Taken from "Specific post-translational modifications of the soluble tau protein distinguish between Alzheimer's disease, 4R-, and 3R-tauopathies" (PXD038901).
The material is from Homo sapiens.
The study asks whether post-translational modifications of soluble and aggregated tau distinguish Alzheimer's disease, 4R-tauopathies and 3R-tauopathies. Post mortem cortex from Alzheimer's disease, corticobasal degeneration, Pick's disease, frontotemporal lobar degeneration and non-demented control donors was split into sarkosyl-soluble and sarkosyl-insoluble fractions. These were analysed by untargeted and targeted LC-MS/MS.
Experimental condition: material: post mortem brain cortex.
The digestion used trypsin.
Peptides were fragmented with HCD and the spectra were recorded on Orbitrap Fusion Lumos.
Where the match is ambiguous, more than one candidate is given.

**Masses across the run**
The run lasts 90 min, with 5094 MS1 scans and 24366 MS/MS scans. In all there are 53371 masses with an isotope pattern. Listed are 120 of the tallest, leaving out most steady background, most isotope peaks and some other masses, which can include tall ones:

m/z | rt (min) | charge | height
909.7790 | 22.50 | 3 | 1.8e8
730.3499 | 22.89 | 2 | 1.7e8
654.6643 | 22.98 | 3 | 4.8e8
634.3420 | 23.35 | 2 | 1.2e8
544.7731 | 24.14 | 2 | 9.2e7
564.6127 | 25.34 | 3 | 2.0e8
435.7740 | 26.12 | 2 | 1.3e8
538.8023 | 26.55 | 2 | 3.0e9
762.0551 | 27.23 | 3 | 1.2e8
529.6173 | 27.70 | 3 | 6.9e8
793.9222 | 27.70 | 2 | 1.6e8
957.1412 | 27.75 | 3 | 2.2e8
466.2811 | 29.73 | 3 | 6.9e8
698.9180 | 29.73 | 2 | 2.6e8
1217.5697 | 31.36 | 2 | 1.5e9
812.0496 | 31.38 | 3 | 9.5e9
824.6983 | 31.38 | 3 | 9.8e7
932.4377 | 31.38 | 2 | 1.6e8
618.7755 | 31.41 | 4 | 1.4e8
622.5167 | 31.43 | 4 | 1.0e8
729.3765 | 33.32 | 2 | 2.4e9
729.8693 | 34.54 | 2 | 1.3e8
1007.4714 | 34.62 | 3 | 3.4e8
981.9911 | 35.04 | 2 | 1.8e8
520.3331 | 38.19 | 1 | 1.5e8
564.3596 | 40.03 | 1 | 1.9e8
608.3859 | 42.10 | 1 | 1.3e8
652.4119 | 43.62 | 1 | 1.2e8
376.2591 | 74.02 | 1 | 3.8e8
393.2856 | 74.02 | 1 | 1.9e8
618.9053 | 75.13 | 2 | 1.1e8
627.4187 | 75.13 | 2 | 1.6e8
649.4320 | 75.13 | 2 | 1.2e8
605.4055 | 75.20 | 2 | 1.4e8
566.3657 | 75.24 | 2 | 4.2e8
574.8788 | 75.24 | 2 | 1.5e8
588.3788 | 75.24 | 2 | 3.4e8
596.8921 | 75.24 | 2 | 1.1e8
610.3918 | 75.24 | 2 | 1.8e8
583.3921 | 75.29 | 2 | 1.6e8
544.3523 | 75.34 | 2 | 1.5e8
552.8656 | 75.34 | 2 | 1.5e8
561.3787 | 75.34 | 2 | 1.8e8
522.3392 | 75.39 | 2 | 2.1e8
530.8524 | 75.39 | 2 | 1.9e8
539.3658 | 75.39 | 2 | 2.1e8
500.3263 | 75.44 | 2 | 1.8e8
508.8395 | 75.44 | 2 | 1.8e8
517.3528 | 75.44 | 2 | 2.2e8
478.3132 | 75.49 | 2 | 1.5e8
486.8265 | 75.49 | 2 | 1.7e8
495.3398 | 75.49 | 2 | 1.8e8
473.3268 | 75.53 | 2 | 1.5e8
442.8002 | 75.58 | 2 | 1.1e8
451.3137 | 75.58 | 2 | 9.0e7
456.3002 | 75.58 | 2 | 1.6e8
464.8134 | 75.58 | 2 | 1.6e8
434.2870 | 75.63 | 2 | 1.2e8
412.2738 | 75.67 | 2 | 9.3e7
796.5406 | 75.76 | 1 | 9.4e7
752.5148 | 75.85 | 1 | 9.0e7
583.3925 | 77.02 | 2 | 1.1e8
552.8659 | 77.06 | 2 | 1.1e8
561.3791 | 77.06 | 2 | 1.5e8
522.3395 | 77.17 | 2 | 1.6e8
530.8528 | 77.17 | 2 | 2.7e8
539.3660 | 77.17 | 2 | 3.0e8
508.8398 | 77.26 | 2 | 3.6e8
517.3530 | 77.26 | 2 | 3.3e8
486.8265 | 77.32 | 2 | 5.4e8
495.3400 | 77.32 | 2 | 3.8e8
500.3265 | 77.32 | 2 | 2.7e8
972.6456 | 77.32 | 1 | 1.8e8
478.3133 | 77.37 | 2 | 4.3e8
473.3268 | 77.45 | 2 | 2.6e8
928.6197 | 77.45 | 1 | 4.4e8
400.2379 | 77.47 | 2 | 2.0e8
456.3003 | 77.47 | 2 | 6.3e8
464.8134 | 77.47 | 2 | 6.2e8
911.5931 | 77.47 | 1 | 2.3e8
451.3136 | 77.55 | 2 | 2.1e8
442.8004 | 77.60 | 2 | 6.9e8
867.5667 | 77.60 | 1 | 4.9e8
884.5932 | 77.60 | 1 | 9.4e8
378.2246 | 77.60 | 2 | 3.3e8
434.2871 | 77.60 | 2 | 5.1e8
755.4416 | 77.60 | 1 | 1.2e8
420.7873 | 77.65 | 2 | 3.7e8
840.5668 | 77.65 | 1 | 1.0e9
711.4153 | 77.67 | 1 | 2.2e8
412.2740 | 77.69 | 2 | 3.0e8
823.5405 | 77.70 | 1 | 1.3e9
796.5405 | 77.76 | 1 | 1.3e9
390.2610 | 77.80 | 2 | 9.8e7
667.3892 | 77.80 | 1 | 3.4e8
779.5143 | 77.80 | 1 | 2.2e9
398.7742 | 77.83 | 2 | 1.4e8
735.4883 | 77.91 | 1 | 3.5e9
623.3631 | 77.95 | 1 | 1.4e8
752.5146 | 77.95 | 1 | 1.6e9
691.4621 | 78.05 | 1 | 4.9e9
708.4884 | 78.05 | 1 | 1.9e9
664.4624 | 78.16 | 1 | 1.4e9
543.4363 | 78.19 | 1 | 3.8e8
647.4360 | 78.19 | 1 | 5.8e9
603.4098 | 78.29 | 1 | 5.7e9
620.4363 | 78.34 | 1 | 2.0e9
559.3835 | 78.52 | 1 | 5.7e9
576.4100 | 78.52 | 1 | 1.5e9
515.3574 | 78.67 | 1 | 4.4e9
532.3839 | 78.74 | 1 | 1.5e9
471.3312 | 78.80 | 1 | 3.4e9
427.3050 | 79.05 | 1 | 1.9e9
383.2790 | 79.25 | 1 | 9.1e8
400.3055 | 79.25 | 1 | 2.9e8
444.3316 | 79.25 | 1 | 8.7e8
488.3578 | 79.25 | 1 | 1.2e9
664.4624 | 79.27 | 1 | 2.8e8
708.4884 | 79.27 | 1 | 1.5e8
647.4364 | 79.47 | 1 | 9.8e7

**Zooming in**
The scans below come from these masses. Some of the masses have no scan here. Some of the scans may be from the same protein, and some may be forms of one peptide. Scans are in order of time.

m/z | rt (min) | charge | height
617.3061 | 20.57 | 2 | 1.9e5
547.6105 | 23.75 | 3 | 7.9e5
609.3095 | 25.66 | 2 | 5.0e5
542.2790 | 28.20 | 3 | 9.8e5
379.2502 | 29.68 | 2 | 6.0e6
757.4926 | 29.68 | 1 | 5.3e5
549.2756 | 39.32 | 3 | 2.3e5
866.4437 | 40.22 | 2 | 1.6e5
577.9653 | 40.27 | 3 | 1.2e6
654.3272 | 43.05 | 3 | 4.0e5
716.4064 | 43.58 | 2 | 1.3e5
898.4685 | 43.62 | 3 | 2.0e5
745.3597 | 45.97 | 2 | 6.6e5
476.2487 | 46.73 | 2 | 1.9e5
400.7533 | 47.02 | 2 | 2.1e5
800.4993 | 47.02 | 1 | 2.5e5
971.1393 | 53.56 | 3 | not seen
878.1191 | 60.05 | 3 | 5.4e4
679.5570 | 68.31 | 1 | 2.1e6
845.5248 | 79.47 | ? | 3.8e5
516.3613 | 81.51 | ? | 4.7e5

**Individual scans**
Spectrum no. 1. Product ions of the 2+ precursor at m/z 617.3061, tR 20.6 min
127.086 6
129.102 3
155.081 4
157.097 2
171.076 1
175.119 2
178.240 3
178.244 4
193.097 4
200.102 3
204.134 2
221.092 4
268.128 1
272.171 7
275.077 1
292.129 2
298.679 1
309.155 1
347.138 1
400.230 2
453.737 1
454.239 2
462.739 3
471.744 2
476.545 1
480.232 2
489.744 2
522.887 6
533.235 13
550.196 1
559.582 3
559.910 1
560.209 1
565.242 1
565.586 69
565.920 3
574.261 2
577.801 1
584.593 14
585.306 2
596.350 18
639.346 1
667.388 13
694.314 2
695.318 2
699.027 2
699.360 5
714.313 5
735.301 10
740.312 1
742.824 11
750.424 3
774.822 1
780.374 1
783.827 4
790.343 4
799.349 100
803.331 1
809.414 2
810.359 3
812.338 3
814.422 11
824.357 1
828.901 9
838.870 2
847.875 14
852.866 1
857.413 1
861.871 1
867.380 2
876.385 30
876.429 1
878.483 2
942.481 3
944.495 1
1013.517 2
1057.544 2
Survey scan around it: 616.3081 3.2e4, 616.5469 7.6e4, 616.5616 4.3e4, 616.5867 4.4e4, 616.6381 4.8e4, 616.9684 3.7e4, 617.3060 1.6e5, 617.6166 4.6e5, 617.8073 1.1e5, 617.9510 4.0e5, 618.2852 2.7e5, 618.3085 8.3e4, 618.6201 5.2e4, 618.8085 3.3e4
Best match: GYAQM(ox)APVQPR (confidence 0.99)
From: Laminin subunit alpha-5 (LAMA5, O15230)
Identified fragments:
175.119 y_1 +R
272.171 y_2 +P
400.230 y_3 +Q
596.350 y_5 +PV
298.679 y_5^2
667.388 y_6 +A
814.422 y_7 +M(ox)
942.481 y_8 +Q
471.744 y_8^2
1013.517 y_9 +A
221.092 b_2 +GY
292.129 b_3 +A
750.424 y_7-64
878.483 y_8-64
550.196 b_5-17
574.261 b_6-64
193.097 a_2
585.306 prec-64^2

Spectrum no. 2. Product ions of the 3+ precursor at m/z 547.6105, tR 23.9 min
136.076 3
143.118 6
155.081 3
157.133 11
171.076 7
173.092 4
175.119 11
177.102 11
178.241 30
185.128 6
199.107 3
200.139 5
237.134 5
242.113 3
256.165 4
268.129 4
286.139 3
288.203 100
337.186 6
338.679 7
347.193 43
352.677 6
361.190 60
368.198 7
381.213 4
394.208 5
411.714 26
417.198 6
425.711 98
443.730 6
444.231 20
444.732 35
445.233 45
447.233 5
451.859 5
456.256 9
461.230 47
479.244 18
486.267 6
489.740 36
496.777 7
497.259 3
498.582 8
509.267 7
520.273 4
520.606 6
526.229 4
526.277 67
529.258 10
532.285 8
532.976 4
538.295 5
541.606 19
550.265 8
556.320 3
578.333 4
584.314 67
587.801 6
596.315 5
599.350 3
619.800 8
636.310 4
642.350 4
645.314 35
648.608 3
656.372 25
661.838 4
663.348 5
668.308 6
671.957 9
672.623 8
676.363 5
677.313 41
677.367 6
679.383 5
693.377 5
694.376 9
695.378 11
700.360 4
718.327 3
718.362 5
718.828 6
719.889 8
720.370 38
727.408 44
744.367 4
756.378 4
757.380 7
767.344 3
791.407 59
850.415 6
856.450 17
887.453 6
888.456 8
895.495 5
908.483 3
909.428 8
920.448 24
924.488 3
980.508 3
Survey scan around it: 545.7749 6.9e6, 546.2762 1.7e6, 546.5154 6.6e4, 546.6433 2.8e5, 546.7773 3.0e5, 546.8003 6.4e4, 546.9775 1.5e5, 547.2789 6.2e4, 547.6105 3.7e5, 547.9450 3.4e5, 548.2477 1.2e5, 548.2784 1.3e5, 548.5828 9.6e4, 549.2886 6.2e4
Best match: DRLAQHEAGLM(ox)DLR (confidence 0.99)
From: Laminin subunit alpha-5 (LAMA5, O15230)
Identified fragments:
175.119 y_1 +R
288.203 y_2 +L
550.265 y_4 +M(ox)D
663.348 y_5 +L
720.370 y_6 +G
791.407 y_7 +A
920.448 y_8 +E
529.258 y_9^2 +H
509.267 y_13^3
456.256 b_4
584.314 b_5 +Q
361.190 b_6^2 +H
850.415 b_7 +E
425.711 b_7^2
461.230 b_8^2 +A
489.740 b_9^2 +G
619.800 b_11^2 +LM(ox)
677.313 b_12^2 +D
486.267 y_4-64
599.350 y_5-64
656.372 y_6-64
727.408 y_7-64
856.450 y_8-64
497.259 y_9-64^2
352.677 b_6-17^2
417.198 b_7-17^2
668.308 b_12-18^2
556.320 a_5
526.277 prec-64^3
541.606 prec-18^3
157.133 internal LA-28
185.128 internal LA

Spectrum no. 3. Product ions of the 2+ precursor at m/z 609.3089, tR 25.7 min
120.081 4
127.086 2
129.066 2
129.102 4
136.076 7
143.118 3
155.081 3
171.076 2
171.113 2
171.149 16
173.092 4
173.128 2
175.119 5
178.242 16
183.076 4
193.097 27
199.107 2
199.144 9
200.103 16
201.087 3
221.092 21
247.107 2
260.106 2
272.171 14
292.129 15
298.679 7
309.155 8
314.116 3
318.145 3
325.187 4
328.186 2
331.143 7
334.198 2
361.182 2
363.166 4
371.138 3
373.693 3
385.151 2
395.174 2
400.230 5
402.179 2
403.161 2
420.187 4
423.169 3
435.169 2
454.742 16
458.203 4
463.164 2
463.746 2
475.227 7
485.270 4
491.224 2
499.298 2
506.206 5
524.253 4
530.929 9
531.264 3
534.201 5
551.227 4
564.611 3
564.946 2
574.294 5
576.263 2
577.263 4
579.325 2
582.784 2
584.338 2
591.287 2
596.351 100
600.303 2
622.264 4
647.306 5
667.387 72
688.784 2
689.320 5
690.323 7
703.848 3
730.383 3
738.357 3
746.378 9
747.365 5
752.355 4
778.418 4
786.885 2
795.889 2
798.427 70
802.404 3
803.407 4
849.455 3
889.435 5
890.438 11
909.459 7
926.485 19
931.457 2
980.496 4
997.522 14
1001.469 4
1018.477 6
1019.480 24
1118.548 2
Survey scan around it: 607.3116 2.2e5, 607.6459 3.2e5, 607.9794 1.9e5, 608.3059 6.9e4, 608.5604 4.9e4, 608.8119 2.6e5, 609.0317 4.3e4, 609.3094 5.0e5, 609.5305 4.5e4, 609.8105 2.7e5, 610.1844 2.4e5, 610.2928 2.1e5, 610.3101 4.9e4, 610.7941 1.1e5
Compared with scan 1, the neutral mass is about 15.99 Da lighter. Recurring here: that scan's b_2, b_3, y_1, y_2, y_3, y_5, y_5^2 and y_6. Moved by the same mass, divided by the ion's charge: that scan's y_7 to 798.427, y_8 to 926.485, y_8^2 to 463.746, y_9 to 997.522.
Best match: GYAQMAPVQPR (confidence 0.99)
From: Laminin subunit alpha-5 (LAMA5, O15230)
Identified fragments:
175.119 y_1 +R
272.171 y_2 +P
400.230 y_3 +Q
499.298 y_4 +V
596.351 y_5 +P
298.679 y_5^2
667.387 y_6 +A
334.198 y_6^2
798.427 y_7 +M
926.485 y_8 +Q
463.746 y_8^2
997.522 y_9 +A
221.092 b_2 +GY
292.129 b_3 +A
420.187 b_4 +Q
551.227 b_5 +M
622.264 b_6 +A
579.325 y_5-17
909.459 y_8-17
980.496 y_9-17
402.179 b_4-18
403.161 b_4-17
534.201 b_5-17
193.097 a_2
600.303 prec-18^2
200.103 internal AQ
260.106 internal QM
325.187 internal PVQ
331.143 internal AQM
363.166 internal YAQ
136.076 imm(Y)

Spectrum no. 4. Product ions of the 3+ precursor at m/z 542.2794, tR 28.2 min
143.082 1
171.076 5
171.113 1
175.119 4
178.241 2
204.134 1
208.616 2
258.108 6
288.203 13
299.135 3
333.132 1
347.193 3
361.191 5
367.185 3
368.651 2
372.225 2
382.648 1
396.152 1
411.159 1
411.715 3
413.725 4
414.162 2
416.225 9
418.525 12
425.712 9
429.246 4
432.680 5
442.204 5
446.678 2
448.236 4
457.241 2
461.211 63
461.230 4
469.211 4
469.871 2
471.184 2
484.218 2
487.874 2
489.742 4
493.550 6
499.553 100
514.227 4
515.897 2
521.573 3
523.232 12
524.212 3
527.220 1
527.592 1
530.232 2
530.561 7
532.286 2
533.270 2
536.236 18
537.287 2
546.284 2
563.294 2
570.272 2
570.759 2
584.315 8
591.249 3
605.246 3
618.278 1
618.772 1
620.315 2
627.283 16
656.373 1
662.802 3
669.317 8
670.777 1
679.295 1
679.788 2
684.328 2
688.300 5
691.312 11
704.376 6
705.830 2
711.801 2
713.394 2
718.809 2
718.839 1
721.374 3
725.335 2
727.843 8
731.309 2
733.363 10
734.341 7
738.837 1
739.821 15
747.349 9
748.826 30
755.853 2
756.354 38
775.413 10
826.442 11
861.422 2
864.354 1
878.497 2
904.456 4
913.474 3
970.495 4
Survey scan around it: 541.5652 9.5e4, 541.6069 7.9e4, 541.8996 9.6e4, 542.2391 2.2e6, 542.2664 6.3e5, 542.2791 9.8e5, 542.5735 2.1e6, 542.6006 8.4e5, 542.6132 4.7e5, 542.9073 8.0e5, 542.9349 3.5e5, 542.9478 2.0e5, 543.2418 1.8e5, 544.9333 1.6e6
Against scan 2, the neutral mass is about 15.99 Da lighter. Shared peaks include scan 2's b_5, b_6^2, b_7^2, b_8^2, b_9^2, y_1 and y_2. Moved by the same mass, divided by the ion's charge: that scan's b_12^2 to 669.317, y_6 to 704.376, y_7 to 775.413, y_8 to 904.456.
Best match: DRLAQHEAGLMDLR (confidence 0.90)
From: Laminin subunit alpha-5 (LAMA5, O15230)
Identified fragments:
175.119 y_1 +R
288.203 y_2 +L
704.376 y_6
775.413 y_7 +A
904.456 y_8 +E
584.315 b_5
721.374 b_6 +H
361.191 b_6^2
425.712 b_7^2 +E
461.230 b_8^2 +A
489.742 b_9^2 +G
546.284 b_10^2 +L
669.317 b_12^2 +MD

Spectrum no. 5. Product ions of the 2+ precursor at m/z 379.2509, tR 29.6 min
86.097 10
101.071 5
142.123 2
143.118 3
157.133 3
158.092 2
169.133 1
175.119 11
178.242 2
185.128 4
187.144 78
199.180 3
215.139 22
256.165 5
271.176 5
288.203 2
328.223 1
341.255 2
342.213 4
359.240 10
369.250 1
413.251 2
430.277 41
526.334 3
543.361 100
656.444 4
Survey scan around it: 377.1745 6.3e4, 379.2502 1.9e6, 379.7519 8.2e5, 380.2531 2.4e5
Best match: TLLAAIR (confidence 0.99)
From: Laminin subunit alpha-5 (LAMA5, O15230)
Identified fragments:
175.119 y_1 +R
288.203 y_2 +I
359.240 y_3 +A
430.277 y_4 +A
543.361 y_5 +L
656.444 y_6 +L
215.139 b_2 +TL
328.223 b_3 +L
158.092 y_1-17
271.176 y_2-17
342.213 y_3-17
413.251 y_4-17
526.334 y_5-17
187.144 a_2
157.133 internal LA-28
185.128 internal LA
256.165 internal LAA
369.250 internal LLAA
86.097 imm(L/I)

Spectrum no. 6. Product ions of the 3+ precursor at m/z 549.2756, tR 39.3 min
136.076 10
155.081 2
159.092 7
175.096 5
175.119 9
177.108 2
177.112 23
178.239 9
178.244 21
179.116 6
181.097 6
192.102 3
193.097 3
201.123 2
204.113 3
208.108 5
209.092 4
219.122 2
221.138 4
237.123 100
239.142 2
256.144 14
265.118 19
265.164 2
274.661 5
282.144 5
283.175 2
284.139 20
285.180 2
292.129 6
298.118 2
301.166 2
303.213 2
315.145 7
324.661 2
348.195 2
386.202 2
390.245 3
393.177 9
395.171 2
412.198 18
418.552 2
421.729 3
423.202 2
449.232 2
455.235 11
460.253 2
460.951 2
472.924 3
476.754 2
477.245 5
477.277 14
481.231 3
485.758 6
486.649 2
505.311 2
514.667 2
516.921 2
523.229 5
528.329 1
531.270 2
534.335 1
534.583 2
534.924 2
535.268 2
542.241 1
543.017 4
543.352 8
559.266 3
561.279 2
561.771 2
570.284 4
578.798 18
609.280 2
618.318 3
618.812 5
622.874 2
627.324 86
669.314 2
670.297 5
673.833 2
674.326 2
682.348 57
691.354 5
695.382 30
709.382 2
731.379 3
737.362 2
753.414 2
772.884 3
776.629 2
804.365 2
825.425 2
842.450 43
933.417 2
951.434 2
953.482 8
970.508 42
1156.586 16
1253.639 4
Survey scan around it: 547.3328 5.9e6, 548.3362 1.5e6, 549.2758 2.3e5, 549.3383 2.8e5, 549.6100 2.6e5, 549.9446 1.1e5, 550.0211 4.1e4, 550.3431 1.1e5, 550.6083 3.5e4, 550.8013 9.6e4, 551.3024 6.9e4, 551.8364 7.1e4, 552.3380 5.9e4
Best match: TYQPWQFFASSKR (confidence 0.99)
From: Laminin subunit alpha-5 (LAMA5, O15230)
Identified fragments:
175.119 y_1 +R
303.213 y_2 +K
390.245 y_3 +S
477.277 y_4 +S
239.142 y_4^2
274.661 y_5^2 +A
695.382 y_6 +F
348.195 y_6^2
842.450 y_7 +F
421.729 y_7^2
970.508 y_8 +Q
485.758 y_8^2
1156.586 y_9 +W
578.798 y_9^2
1253.639 y_10 +P
627.324 y_10^2
418.552 y_10^3
691.354 y_11^2 +Q
772.884 y_12^2 +Y
265.118 b_2 +TY
393.177 b_3 +Q
804.365 b_6 +PWQ
951.434 b_7 +F
460.253 y_4-17
825.425 y_7-17
953.482 y_8-17
476.754 y_8-18^2
477.245 y_8-17^2
570.284 y_9-17^2
618.318 y_10-18^2
618.812 y_10-17^2
682.348 y_11-18^2
933.417 b_7-18
237.123 a_2
256.144 internal PW-28
284.139 internal PW
292.129 internal YQ
315.145 internal WQ
412.198 internal QPW
423.202 internal QFF
559.266 internal PWQF
609.280 internal WQFF
136.076 imm(Y)
159.092 imm(W)

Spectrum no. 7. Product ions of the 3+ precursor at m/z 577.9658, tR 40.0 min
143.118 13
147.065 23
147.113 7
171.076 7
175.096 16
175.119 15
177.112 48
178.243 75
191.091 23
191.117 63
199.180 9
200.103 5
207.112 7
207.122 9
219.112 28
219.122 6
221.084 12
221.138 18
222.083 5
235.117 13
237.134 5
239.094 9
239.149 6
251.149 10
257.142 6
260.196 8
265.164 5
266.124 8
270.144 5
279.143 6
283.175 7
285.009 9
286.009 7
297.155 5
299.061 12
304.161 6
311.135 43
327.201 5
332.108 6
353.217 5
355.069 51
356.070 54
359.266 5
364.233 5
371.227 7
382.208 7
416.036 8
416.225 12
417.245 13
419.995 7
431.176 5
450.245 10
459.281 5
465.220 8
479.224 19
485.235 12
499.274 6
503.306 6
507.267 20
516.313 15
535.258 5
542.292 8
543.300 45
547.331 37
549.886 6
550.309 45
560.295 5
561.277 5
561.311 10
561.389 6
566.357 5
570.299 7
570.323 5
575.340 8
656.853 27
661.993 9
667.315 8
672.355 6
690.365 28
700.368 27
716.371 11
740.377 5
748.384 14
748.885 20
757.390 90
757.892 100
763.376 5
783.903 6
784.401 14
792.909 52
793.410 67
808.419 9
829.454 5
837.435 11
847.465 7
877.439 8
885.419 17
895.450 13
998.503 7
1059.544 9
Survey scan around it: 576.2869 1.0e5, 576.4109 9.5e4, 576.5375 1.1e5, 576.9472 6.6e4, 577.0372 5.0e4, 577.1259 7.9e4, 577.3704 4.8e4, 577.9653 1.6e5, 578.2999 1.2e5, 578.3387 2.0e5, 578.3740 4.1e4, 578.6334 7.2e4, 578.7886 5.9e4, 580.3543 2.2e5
Best match: FANSPRPDLW(diox)VLER (confidence 0.90)
From: Laminin subunit alpha-5 (LAMA5, O15230) (or a close relative)
Identified fragments:
175.119 y_1 +R
304.161 y_2 +E
417.245 y_3 +L
516.313 y_4 +V
847.465 y_6 +LW(diox)
1059.544 y_8 +PD
656.853 y_10^2 +PR
700.368 y_11^2 +S
757.390 y_12^2 +N
792.909 y_13^2 +A
219.112 b_2 +FA
885.419 b_8
998.503 b_9 +L
716.371 y_5-18
829.454 y_6-18
748.384 y_12-18^2
783.903 y_13-18^2
784.401 y_13-17^2
191.117 a_2
748.885 y_12-18^2 iso1
757.892 y_12^2 iso1
793.410 y_13^2 iso1

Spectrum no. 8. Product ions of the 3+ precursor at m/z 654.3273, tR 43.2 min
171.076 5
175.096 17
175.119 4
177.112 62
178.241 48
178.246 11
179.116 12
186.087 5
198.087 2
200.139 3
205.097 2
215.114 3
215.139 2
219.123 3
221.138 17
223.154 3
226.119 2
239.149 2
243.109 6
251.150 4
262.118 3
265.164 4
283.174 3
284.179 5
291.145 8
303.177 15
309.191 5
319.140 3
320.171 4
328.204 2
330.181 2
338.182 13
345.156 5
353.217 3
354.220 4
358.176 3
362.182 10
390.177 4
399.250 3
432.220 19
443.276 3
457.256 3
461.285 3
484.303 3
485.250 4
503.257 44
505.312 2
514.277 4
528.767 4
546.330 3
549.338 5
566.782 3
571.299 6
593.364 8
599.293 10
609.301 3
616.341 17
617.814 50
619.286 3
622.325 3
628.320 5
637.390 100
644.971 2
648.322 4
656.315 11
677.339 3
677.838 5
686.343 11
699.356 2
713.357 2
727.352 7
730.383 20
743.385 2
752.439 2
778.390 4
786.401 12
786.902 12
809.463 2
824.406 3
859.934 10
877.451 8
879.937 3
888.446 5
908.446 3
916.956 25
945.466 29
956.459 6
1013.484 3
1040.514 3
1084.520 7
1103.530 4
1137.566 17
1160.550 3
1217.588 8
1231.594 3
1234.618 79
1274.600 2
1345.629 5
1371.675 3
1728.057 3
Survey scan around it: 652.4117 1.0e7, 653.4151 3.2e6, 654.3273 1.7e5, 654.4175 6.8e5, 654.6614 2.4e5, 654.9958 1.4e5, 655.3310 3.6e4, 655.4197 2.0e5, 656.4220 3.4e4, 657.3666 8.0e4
Best match: AGGGFSLHPPYFNLAEGAR (confidence 0.99)
From: Laminin subunit alpha-5 (LAMA5, O15230)
Identified fragments:
175.119 y_1 +R
303.177 y_3 +GA
432.220 y_4 +E
503.257 y_5 +A
616.341 y_6 +L
730.383 y_7 +N
877.451 y_8 +F
1040.514 y_9 +Y
1137.566 y_10 +P
1234.618 y_11 +P
617.814 y_11^2
1371.675 y_12 +H
686.343 y_12^2
786.401 y_14^2 +SL
859.934 y_15^2 +F
888.446 y_16^2 +G
916.956 y_17^2 +G
945.466 y_18^2 +G
186.087 b_3 +AGG
243.109 b_4 +G
390.177 b_5 +F
727.352 b_8 +SLH
824.406 b_9 +P
1084.520 b_11 +PY
1231.594 b_12 +F
1345.629 b_13 +N
485.250 y_5-18
713.357 y_7-17
1217.588 y_11-17
609.301 y_11-17^2
677.339 y_12-18^2
879.937 y_16-17^2
908.446 y_17-17^2
215.114 a_4
362.182 a_5
699.356 a_8
648.322 prec-18^3
205.097 internal GF
223.154 internal LH-28
251.150 internal LH
262.118 internal FN
319.140 internal GGGF
320.171 internal SLH-18
338.182 internal SLH
358.176 internal PPY
619.286 internal PPYFN
677.838 y_12-18^2 iso1
786.902 y_14^2 iso1

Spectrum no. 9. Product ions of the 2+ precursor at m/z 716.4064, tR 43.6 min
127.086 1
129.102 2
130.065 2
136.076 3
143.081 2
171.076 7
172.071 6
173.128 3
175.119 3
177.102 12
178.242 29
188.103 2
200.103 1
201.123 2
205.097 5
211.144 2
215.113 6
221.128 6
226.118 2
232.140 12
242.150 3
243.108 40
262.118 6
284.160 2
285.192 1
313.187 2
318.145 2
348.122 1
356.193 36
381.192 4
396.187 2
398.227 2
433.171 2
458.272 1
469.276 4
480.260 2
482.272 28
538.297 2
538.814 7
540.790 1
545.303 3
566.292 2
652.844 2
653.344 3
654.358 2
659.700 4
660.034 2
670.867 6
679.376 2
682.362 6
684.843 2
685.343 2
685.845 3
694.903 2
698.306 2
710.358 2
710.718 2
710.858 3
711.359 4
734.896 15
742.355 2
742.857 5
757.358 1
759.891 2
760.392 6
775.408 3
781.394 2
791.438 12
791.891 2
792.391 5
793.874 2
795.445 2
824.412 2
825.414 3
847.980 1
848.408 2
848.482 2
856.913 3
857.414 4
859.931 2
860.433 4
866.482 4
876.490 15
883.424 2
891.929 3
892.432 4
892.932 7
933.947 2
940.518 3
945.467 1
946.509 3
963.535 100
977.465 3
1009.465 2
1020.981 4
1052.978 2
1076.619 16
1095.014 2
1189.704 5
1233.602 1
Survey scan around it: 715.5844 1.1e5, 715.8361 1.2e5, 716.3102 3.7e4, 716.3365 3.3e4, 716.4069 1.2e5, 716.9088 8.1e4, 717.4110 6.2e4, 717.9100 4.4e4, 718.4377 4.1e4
Best match: (carb)-AGALLPAIHEQLR (confidence 0.85)
From: Laminin subunit alpha-5 (LAMA5, O15230)
Identified fragments:
175.119 y_1 +R
545.303 y_4 +EQL
682.362 y_5 +H
795.445 y_6 +I
398.227 y_6^2
866.482 y_7 +A
963.535 y_8 +P
482.272 y_8^2
1076.619 y_9 +L
538.814 y_9^2
1189.704 y_10 +L
172.071 b_2 +(carb)-AG
243.108 b_3 +A
356.193 b_4 +L
469.276 b_5 +L
946.509 y_8-17
215.113 a_3
211.144 internal LP
242.150 internal QL

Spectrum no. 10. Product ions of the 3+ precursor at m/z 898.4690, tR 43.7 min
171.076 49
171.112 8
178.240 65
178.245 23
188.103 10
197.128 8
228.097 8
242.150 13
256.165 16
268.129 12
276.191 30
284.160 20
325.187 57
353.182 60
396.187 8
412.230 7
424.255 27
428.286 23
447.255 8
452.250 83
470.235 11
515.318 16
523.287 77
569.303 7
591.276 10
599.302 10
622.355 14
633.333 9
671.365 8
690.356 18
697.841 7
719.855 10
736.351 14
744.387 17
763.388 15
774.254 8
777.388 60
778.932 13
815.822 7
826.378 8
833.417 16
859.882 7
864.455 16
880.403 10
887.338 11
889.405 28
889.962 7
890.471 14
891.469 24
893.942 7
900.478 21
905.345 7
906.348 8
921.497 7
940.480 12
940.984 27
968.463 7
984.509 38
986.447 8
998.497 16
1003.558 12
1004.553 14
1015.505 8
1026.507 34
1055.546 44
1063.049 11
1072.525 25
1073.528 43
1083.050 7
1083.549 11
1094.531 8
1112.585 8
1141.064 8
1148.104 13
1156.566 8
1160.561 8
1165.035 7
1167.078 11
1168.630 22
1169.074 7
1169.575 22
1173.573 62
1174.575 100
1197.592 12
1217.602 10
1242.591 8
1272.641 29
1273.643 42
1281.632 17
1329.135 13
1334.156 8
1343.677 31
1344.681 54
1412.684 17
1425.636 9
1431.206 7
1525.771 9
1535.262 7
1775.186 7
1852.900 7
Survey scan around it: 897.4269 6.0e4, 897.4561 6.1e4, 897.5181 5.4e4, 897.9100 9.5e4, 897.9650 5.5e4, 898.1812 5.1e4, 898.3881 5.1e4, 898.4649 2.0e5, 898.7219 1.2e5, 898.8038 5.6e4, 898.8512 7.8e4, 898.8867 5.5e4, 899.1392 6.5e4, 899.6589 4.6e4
Best match: unidentified

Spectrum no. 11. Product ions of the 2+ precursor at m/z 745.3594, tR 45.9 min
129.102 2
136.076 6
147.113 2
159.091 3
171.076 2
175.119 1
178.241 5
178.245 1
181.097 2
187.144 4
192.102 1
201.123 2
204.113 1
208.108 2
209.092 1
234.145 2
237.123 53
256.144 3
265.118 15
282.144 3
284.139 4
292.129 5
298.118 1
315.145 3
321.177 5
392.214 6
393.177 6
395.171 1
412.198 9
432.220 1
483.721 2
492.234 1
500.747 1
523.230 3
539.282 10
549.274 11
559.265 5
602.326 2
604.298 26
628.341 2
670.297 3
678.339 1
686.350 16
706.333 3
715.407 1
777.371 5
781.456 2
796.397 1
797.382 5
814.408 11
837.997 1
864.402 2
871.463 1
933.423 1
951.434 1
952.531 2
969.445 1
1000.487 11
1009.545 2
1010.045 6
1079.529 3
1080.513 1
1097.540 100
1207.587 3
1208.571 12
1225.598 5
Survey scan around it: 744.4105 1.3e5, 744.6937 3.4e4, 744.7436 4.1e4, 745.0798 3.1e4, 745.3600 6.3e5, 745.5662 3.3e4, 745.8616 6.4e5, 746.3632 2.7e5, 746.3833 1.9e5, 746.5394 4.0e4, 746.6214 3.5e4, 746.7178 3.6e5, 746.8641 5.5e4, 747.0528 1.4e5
Against scan 6, this peptide measures about 156.10 Da lighter. Recurring here: scan 6's b_2, b_3 and b_7. Moved by the same mass: that scan's y_2 to 147.113 (y_1 here), y_3 to 234.145 (y_2 here), y_4 to 321.177 (y_3 here), y_6 to 539.282 (y_5 here), y_7 to 686.350 (y_6 here).
Best match: TYQPWQFFASSK (confidence 0.99)
From: Laminin subunit alpha-5 (LAMA5, O15230)
Identified fragments:
147.113 y_1 +K
234.145 y_2 +S
321.177 y_3 +S
392.214 y_4 +A
539.282 y_5 +F
686.350 y_6 +F
814.408 y_7 +Q
1000.487 y_8 +W
500.747 y_8^2
1097.540 y_9 +P
549.274 y_9^2
1225.598 y_10 +Q
265.118 b_2 +TY
393.177 b_3 +Q
951.434 b_7
129.102 y_1-18
796.397 y_7-18
797.382 y_7-17
492.234 y_8-17^2
1079.529 y_9-18
1207.587 y_10-18
1208.571 y_10-17
604.298 y_10-18^2
933.423 b_7-18
237.123 a_2
256.144 internal PW-28
284.139 internal PW
292.129 internal YQ
315.145 internal WQ
412.198 internal QPW
559.265 internal PWQF
706.333 internal PWQFF
777.371 internal PWQFFA
136.076 imm(Y)
159.091 imm(W)

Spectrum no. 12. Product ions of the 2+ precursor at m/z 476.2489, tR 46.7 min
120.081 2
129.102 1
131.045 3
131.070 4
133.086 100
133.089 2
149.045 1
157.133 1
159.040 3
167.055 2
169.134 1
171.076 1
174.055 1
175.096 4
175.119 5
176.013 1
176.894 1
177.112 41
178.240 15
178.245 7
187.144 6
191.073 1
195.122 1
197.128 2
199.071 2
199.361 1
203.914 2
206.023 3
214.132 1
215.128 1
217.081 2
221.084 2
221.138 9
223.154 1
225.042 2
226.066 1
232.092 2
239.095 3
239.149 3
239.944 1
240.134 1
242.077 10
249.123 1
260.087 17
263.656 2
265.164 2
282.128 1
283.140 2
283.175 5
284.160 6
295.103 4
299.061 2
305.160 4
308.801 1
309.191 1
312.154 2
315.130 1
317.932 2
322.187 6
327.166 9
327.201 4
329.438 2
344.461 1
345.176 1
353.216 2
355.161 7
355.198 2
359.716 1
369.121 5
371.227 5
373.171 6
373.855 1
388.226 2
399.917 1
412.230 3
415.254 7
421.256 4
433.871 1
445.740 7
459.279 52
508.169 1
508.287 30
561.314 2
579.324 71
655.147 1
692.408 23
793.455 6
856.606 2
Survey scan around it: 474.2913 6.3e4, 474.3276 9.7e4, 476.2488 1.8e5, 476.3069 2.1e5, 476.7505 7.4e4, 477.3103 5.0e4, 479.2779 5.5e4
Best match: (carb)-DTLASVFR (confidence 0.85)
From: Laminin subunit alpha-5 (LAMA5, O15230)
Identified fragments:
175.119 y_1 +R
322.187 y_2 +F
421.256 y_3 +V
508.287 y_4 +S
579.324 y_5 +A
692.408 y_6 +L
793.455 y_7 +T
159.040 b_1 +(carb)-D
260.087 b_2 +T
373.171 b_3 +L
305.160 y_2-17
561.314 y_5-18
388.226 y_7-18^2
242.077 b_2-18
355.161 b_3-18
131.045 a_1
232.092 a_2
345.176 a_3
371.227 internal LASV
120.081 imm(F)

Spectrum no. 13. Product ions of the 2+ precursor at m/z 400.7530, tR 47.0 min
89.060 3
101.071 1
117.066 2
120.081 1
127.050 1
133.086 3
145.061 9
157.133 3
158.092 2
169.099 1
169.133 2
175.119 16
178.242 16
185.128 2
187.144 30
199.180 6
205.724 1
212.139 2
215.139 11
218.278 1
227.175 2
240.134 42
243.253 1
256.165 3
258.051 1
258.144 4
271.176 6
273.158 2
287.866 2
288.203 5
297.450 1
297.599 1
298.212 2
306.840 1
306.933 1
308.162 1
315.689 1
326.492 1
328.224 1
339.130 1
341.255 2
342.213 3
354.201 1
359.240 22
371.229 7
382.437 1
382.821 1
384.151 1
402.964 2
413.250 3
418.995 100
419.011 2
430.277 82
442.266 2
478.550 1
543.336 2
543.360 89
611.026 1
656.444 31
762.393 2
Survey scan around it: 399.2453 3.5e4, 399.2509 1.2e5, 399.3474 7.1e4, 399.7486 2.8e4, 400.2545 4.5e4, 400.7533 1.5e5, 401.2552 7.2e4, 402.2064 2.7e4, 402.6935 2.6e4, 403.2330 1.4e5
Relative to scan 5, this peptide measures about 43.00 Da heavier. Shared peaks include scan 5's y_1, y_2, y_3, y_4, y_5 and y_6. Moved by the same mass: that scan's b_2 to 258.144, b_3 to 371.229.
Best match: (carb)-TLLAAIR (confidence 0.90)
From: Laminin subunit alpha-5 (LAMA5, O15230)
Identified fragments:
175.119 y_1 +R
288.203 y_2 +I
359.240 y_3 +A
430.277 y_4 +A
543.360 y_5 +L
656.444 y_6 +L
145.061 b_1 +(carb)-T
258.144 b_2 +L
371.229 b_3 +L
442.266 b_4 +A
158.092 y_1-17
271.176 y_2-17
342.213 y_3-17
413.250 y_4-17
240.134 b_2-18
117.066 a_1
157.133 internal LA-28
185.128 internal LA
199.180 internal LL-28
227.175 internal LL
256.165 internal LAA
298.212 internal LLA

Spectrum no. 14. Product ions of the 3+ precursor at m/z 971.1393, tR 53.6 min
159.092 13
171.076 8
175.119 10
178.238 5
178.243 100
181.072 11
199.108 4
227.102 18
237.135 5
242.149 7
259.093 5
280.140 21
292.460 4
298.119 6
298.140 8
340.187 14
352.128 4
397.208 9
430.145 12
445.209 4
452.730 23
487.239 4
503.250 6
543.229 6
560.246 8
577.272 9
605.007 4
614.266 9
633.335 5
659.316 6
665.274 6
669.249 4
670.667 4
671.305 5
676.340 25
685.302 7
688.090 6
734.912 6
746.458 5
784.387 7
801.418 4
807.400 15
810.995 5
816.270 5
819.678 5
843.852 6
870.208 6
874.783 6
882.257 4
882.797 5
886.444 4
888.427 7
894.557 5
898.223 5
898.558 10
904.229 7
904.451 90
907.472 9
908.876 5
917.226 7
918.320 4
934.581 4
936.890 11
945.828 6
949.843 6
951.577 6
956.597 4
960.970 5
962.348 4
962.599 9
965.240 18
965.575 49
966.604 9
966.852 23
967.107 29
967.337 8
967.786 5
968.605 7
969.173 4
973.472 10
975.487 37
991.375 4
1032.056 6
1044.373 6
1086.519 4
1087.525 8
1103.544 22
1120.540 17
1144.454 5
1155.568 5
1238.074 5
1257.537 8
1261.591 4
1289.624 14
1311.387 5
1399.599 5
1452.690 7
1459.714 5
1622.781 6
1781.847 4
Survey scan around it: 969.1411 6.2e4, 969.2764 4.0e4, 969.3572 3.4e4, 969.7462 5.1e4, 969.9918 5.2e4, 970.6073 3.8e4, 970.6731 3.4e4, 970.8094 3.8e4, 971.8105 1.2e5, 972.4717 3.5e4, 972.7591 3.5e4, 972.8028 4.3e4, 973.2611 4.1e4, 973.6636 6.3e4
Best match: (carb)-HVPEAVPEAFPELYWQAPPSYLGDR (confidence 0.75)
From: Laminin subunit alpha-5 (LAMA5, O15230), if the peptide is right
Identified fragments:
175.119 y_1 +R
807.400 y_7
904.451 y_8 +P
452.730 y_8^2
975.487 y_9 +A
1103.544 y_10 +Q
1289.624 y_11 +W
1452.690 y_12 +Y
181.072 b_1 +(carb)-H
280.140 b_2 +V
577.272 b_5 +PEA
676.340 b_6 +V
973.472 b_9 +PEA
487.239 b_9^2
1120.540 b_10 +F
1459.714 b_13 +PEL
1622.781 b_14 +Y
886.444 y_8-18
1086.519 y_10-17
960.970 y_16-18^2
298.140 internal PEA
340.187 internal PEL
397.208 internal VPEA
445.209 internal PEAF
503.250 internal PELY
671.305 internal PEAFPE
159.092 imm(W)

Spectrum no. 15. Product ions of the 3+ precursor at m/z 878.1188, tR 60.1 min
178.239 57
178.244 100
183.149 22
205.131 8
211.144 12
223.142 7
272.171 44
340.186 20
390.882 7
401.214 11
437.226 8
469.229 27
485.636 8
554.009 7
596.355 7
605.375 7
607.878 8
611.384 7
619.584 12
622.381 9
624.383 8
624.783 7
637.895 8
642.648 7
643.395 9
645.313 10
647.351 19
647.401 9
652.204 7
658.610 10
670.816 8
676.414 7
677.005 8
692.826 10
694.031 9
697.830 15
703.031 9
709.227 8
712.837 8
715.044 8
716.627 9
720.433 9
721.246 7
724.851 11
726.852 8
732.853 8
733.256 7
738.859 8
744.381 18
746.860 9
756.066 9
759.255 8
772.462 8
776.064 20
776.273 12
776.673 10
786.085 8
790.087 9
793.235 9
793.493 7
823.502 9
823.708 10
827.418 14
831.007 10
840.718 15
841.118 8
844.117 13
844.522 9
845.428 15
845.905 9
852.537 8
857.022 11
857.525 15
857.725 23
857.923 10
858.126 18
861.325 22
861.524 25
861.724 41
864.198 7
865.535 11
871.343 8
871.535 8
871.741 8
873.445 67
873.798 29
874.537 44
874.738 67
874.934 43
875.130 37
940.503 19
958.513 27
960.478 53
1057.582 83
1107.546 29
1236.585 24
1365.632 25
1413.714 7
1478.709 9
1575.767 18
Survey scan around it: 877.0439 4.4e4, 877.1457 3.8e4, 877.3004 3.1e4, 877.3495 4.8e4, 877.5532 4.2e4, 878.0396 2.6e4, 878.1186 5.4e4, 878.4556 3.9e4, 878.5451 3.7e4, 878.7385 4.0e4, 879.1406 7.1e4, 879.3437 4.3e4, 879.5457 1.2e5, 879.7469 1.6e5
Best match: (carb)-FFLHGVTLVPIEEFSPEFVEPR (confidence 0.60)
From: Laminin subunit alpha-5 (LAMA5, O15230), if the peptide is right
Identified fragments:
272.171 y_2 +PR
401.214 y_3 +E
647.351 y_5 +FV
873.445 y_7 +PE
437.226 y_7^2
960.478 y_8 +S
1107.546 y_9 +F
1236.585 y_10 +E
1365.632 y_11 +E
1478.709 y_12 +I
1575.767 y_13 +P
645.313 b_5
744.381 b_6 +V
845.428 b_7 +T
958.513 b_8 +L
1057.582 b_9 +V
827.418 b_7-18
940.503 b_8-18
340.186 internal PIE
469.229 internal PIEE

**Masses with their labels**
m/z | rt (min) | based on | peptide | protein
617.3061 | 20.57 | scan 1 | GYAQM(ox)APVQPR | LAMA5
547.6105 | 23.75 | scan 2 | DRLAQHEAGLM(ox)DLR | LAMA5
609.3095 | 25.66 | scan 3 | GYAQMAPVQPR | LAMA5
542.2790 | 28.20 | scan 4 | DRLAQHEAGLMDLR | LAMA5
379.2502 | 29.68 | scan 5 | TLLAAIR | LAMA5
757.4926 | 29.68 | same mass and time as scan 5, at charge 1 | TLLAAIR | LAMA5
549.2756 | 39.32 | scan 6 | TYQPWQFFASSKR | LAMA5
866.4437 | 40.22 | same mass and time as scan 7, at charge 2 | FANSPRPDLW(diox)VLER | LAMA5 (or a close relative)
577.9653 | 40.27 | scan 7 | FANSPRPDLW(diox)VLER | LAMA5 (or a close relative)
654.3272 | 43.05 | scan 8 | AGGGFSLHPPYFNLAEGAR | LAMA5
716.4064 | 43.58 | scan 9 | (carb)-AGALLPAIHEQLR | LAMA5
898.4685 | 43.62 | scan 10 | not assigned | -
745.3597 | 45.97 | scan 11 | TYQPWQFFASSK | LAMA5
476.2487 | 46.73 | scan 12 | (carb)-DTLASVFR | LAMA5
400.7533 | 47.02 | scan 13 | (carb)-TLLAAIR | LAMA5
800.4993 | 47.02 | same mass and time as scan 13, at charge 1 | (carb)-TLLAAIR | LAMA5
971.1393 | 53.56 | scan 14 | (carb)-HVPEAVPEAFPELYWQAPPSYLGDR (uncertain) | LAMA5, if the peptide is right
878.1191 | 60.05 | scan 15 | (carb)-FFLHGVTLVPIEEFSPEFVEPR (uncertain) | LAMA5, if the peptide is right
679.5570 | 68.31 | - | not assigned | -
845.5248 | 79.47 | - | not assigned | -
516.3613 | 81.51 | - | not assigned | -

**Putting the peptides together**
- Scans 1, 2, 3, 4, 5, 6, 7, 8, 9, 11, 12 and 13: 9 peptides of Laminin subunit alpha-5 (LAMA5, O15230). These scans cover residues 39-57, 161-174, 181-193, 905-915, 2181-2193, 2277-2283, 2372-2385 and 2435-2442 of its 3695 residues. 1 of the peptides could also come from a close relative. Scans 14 and 15 may belong here too.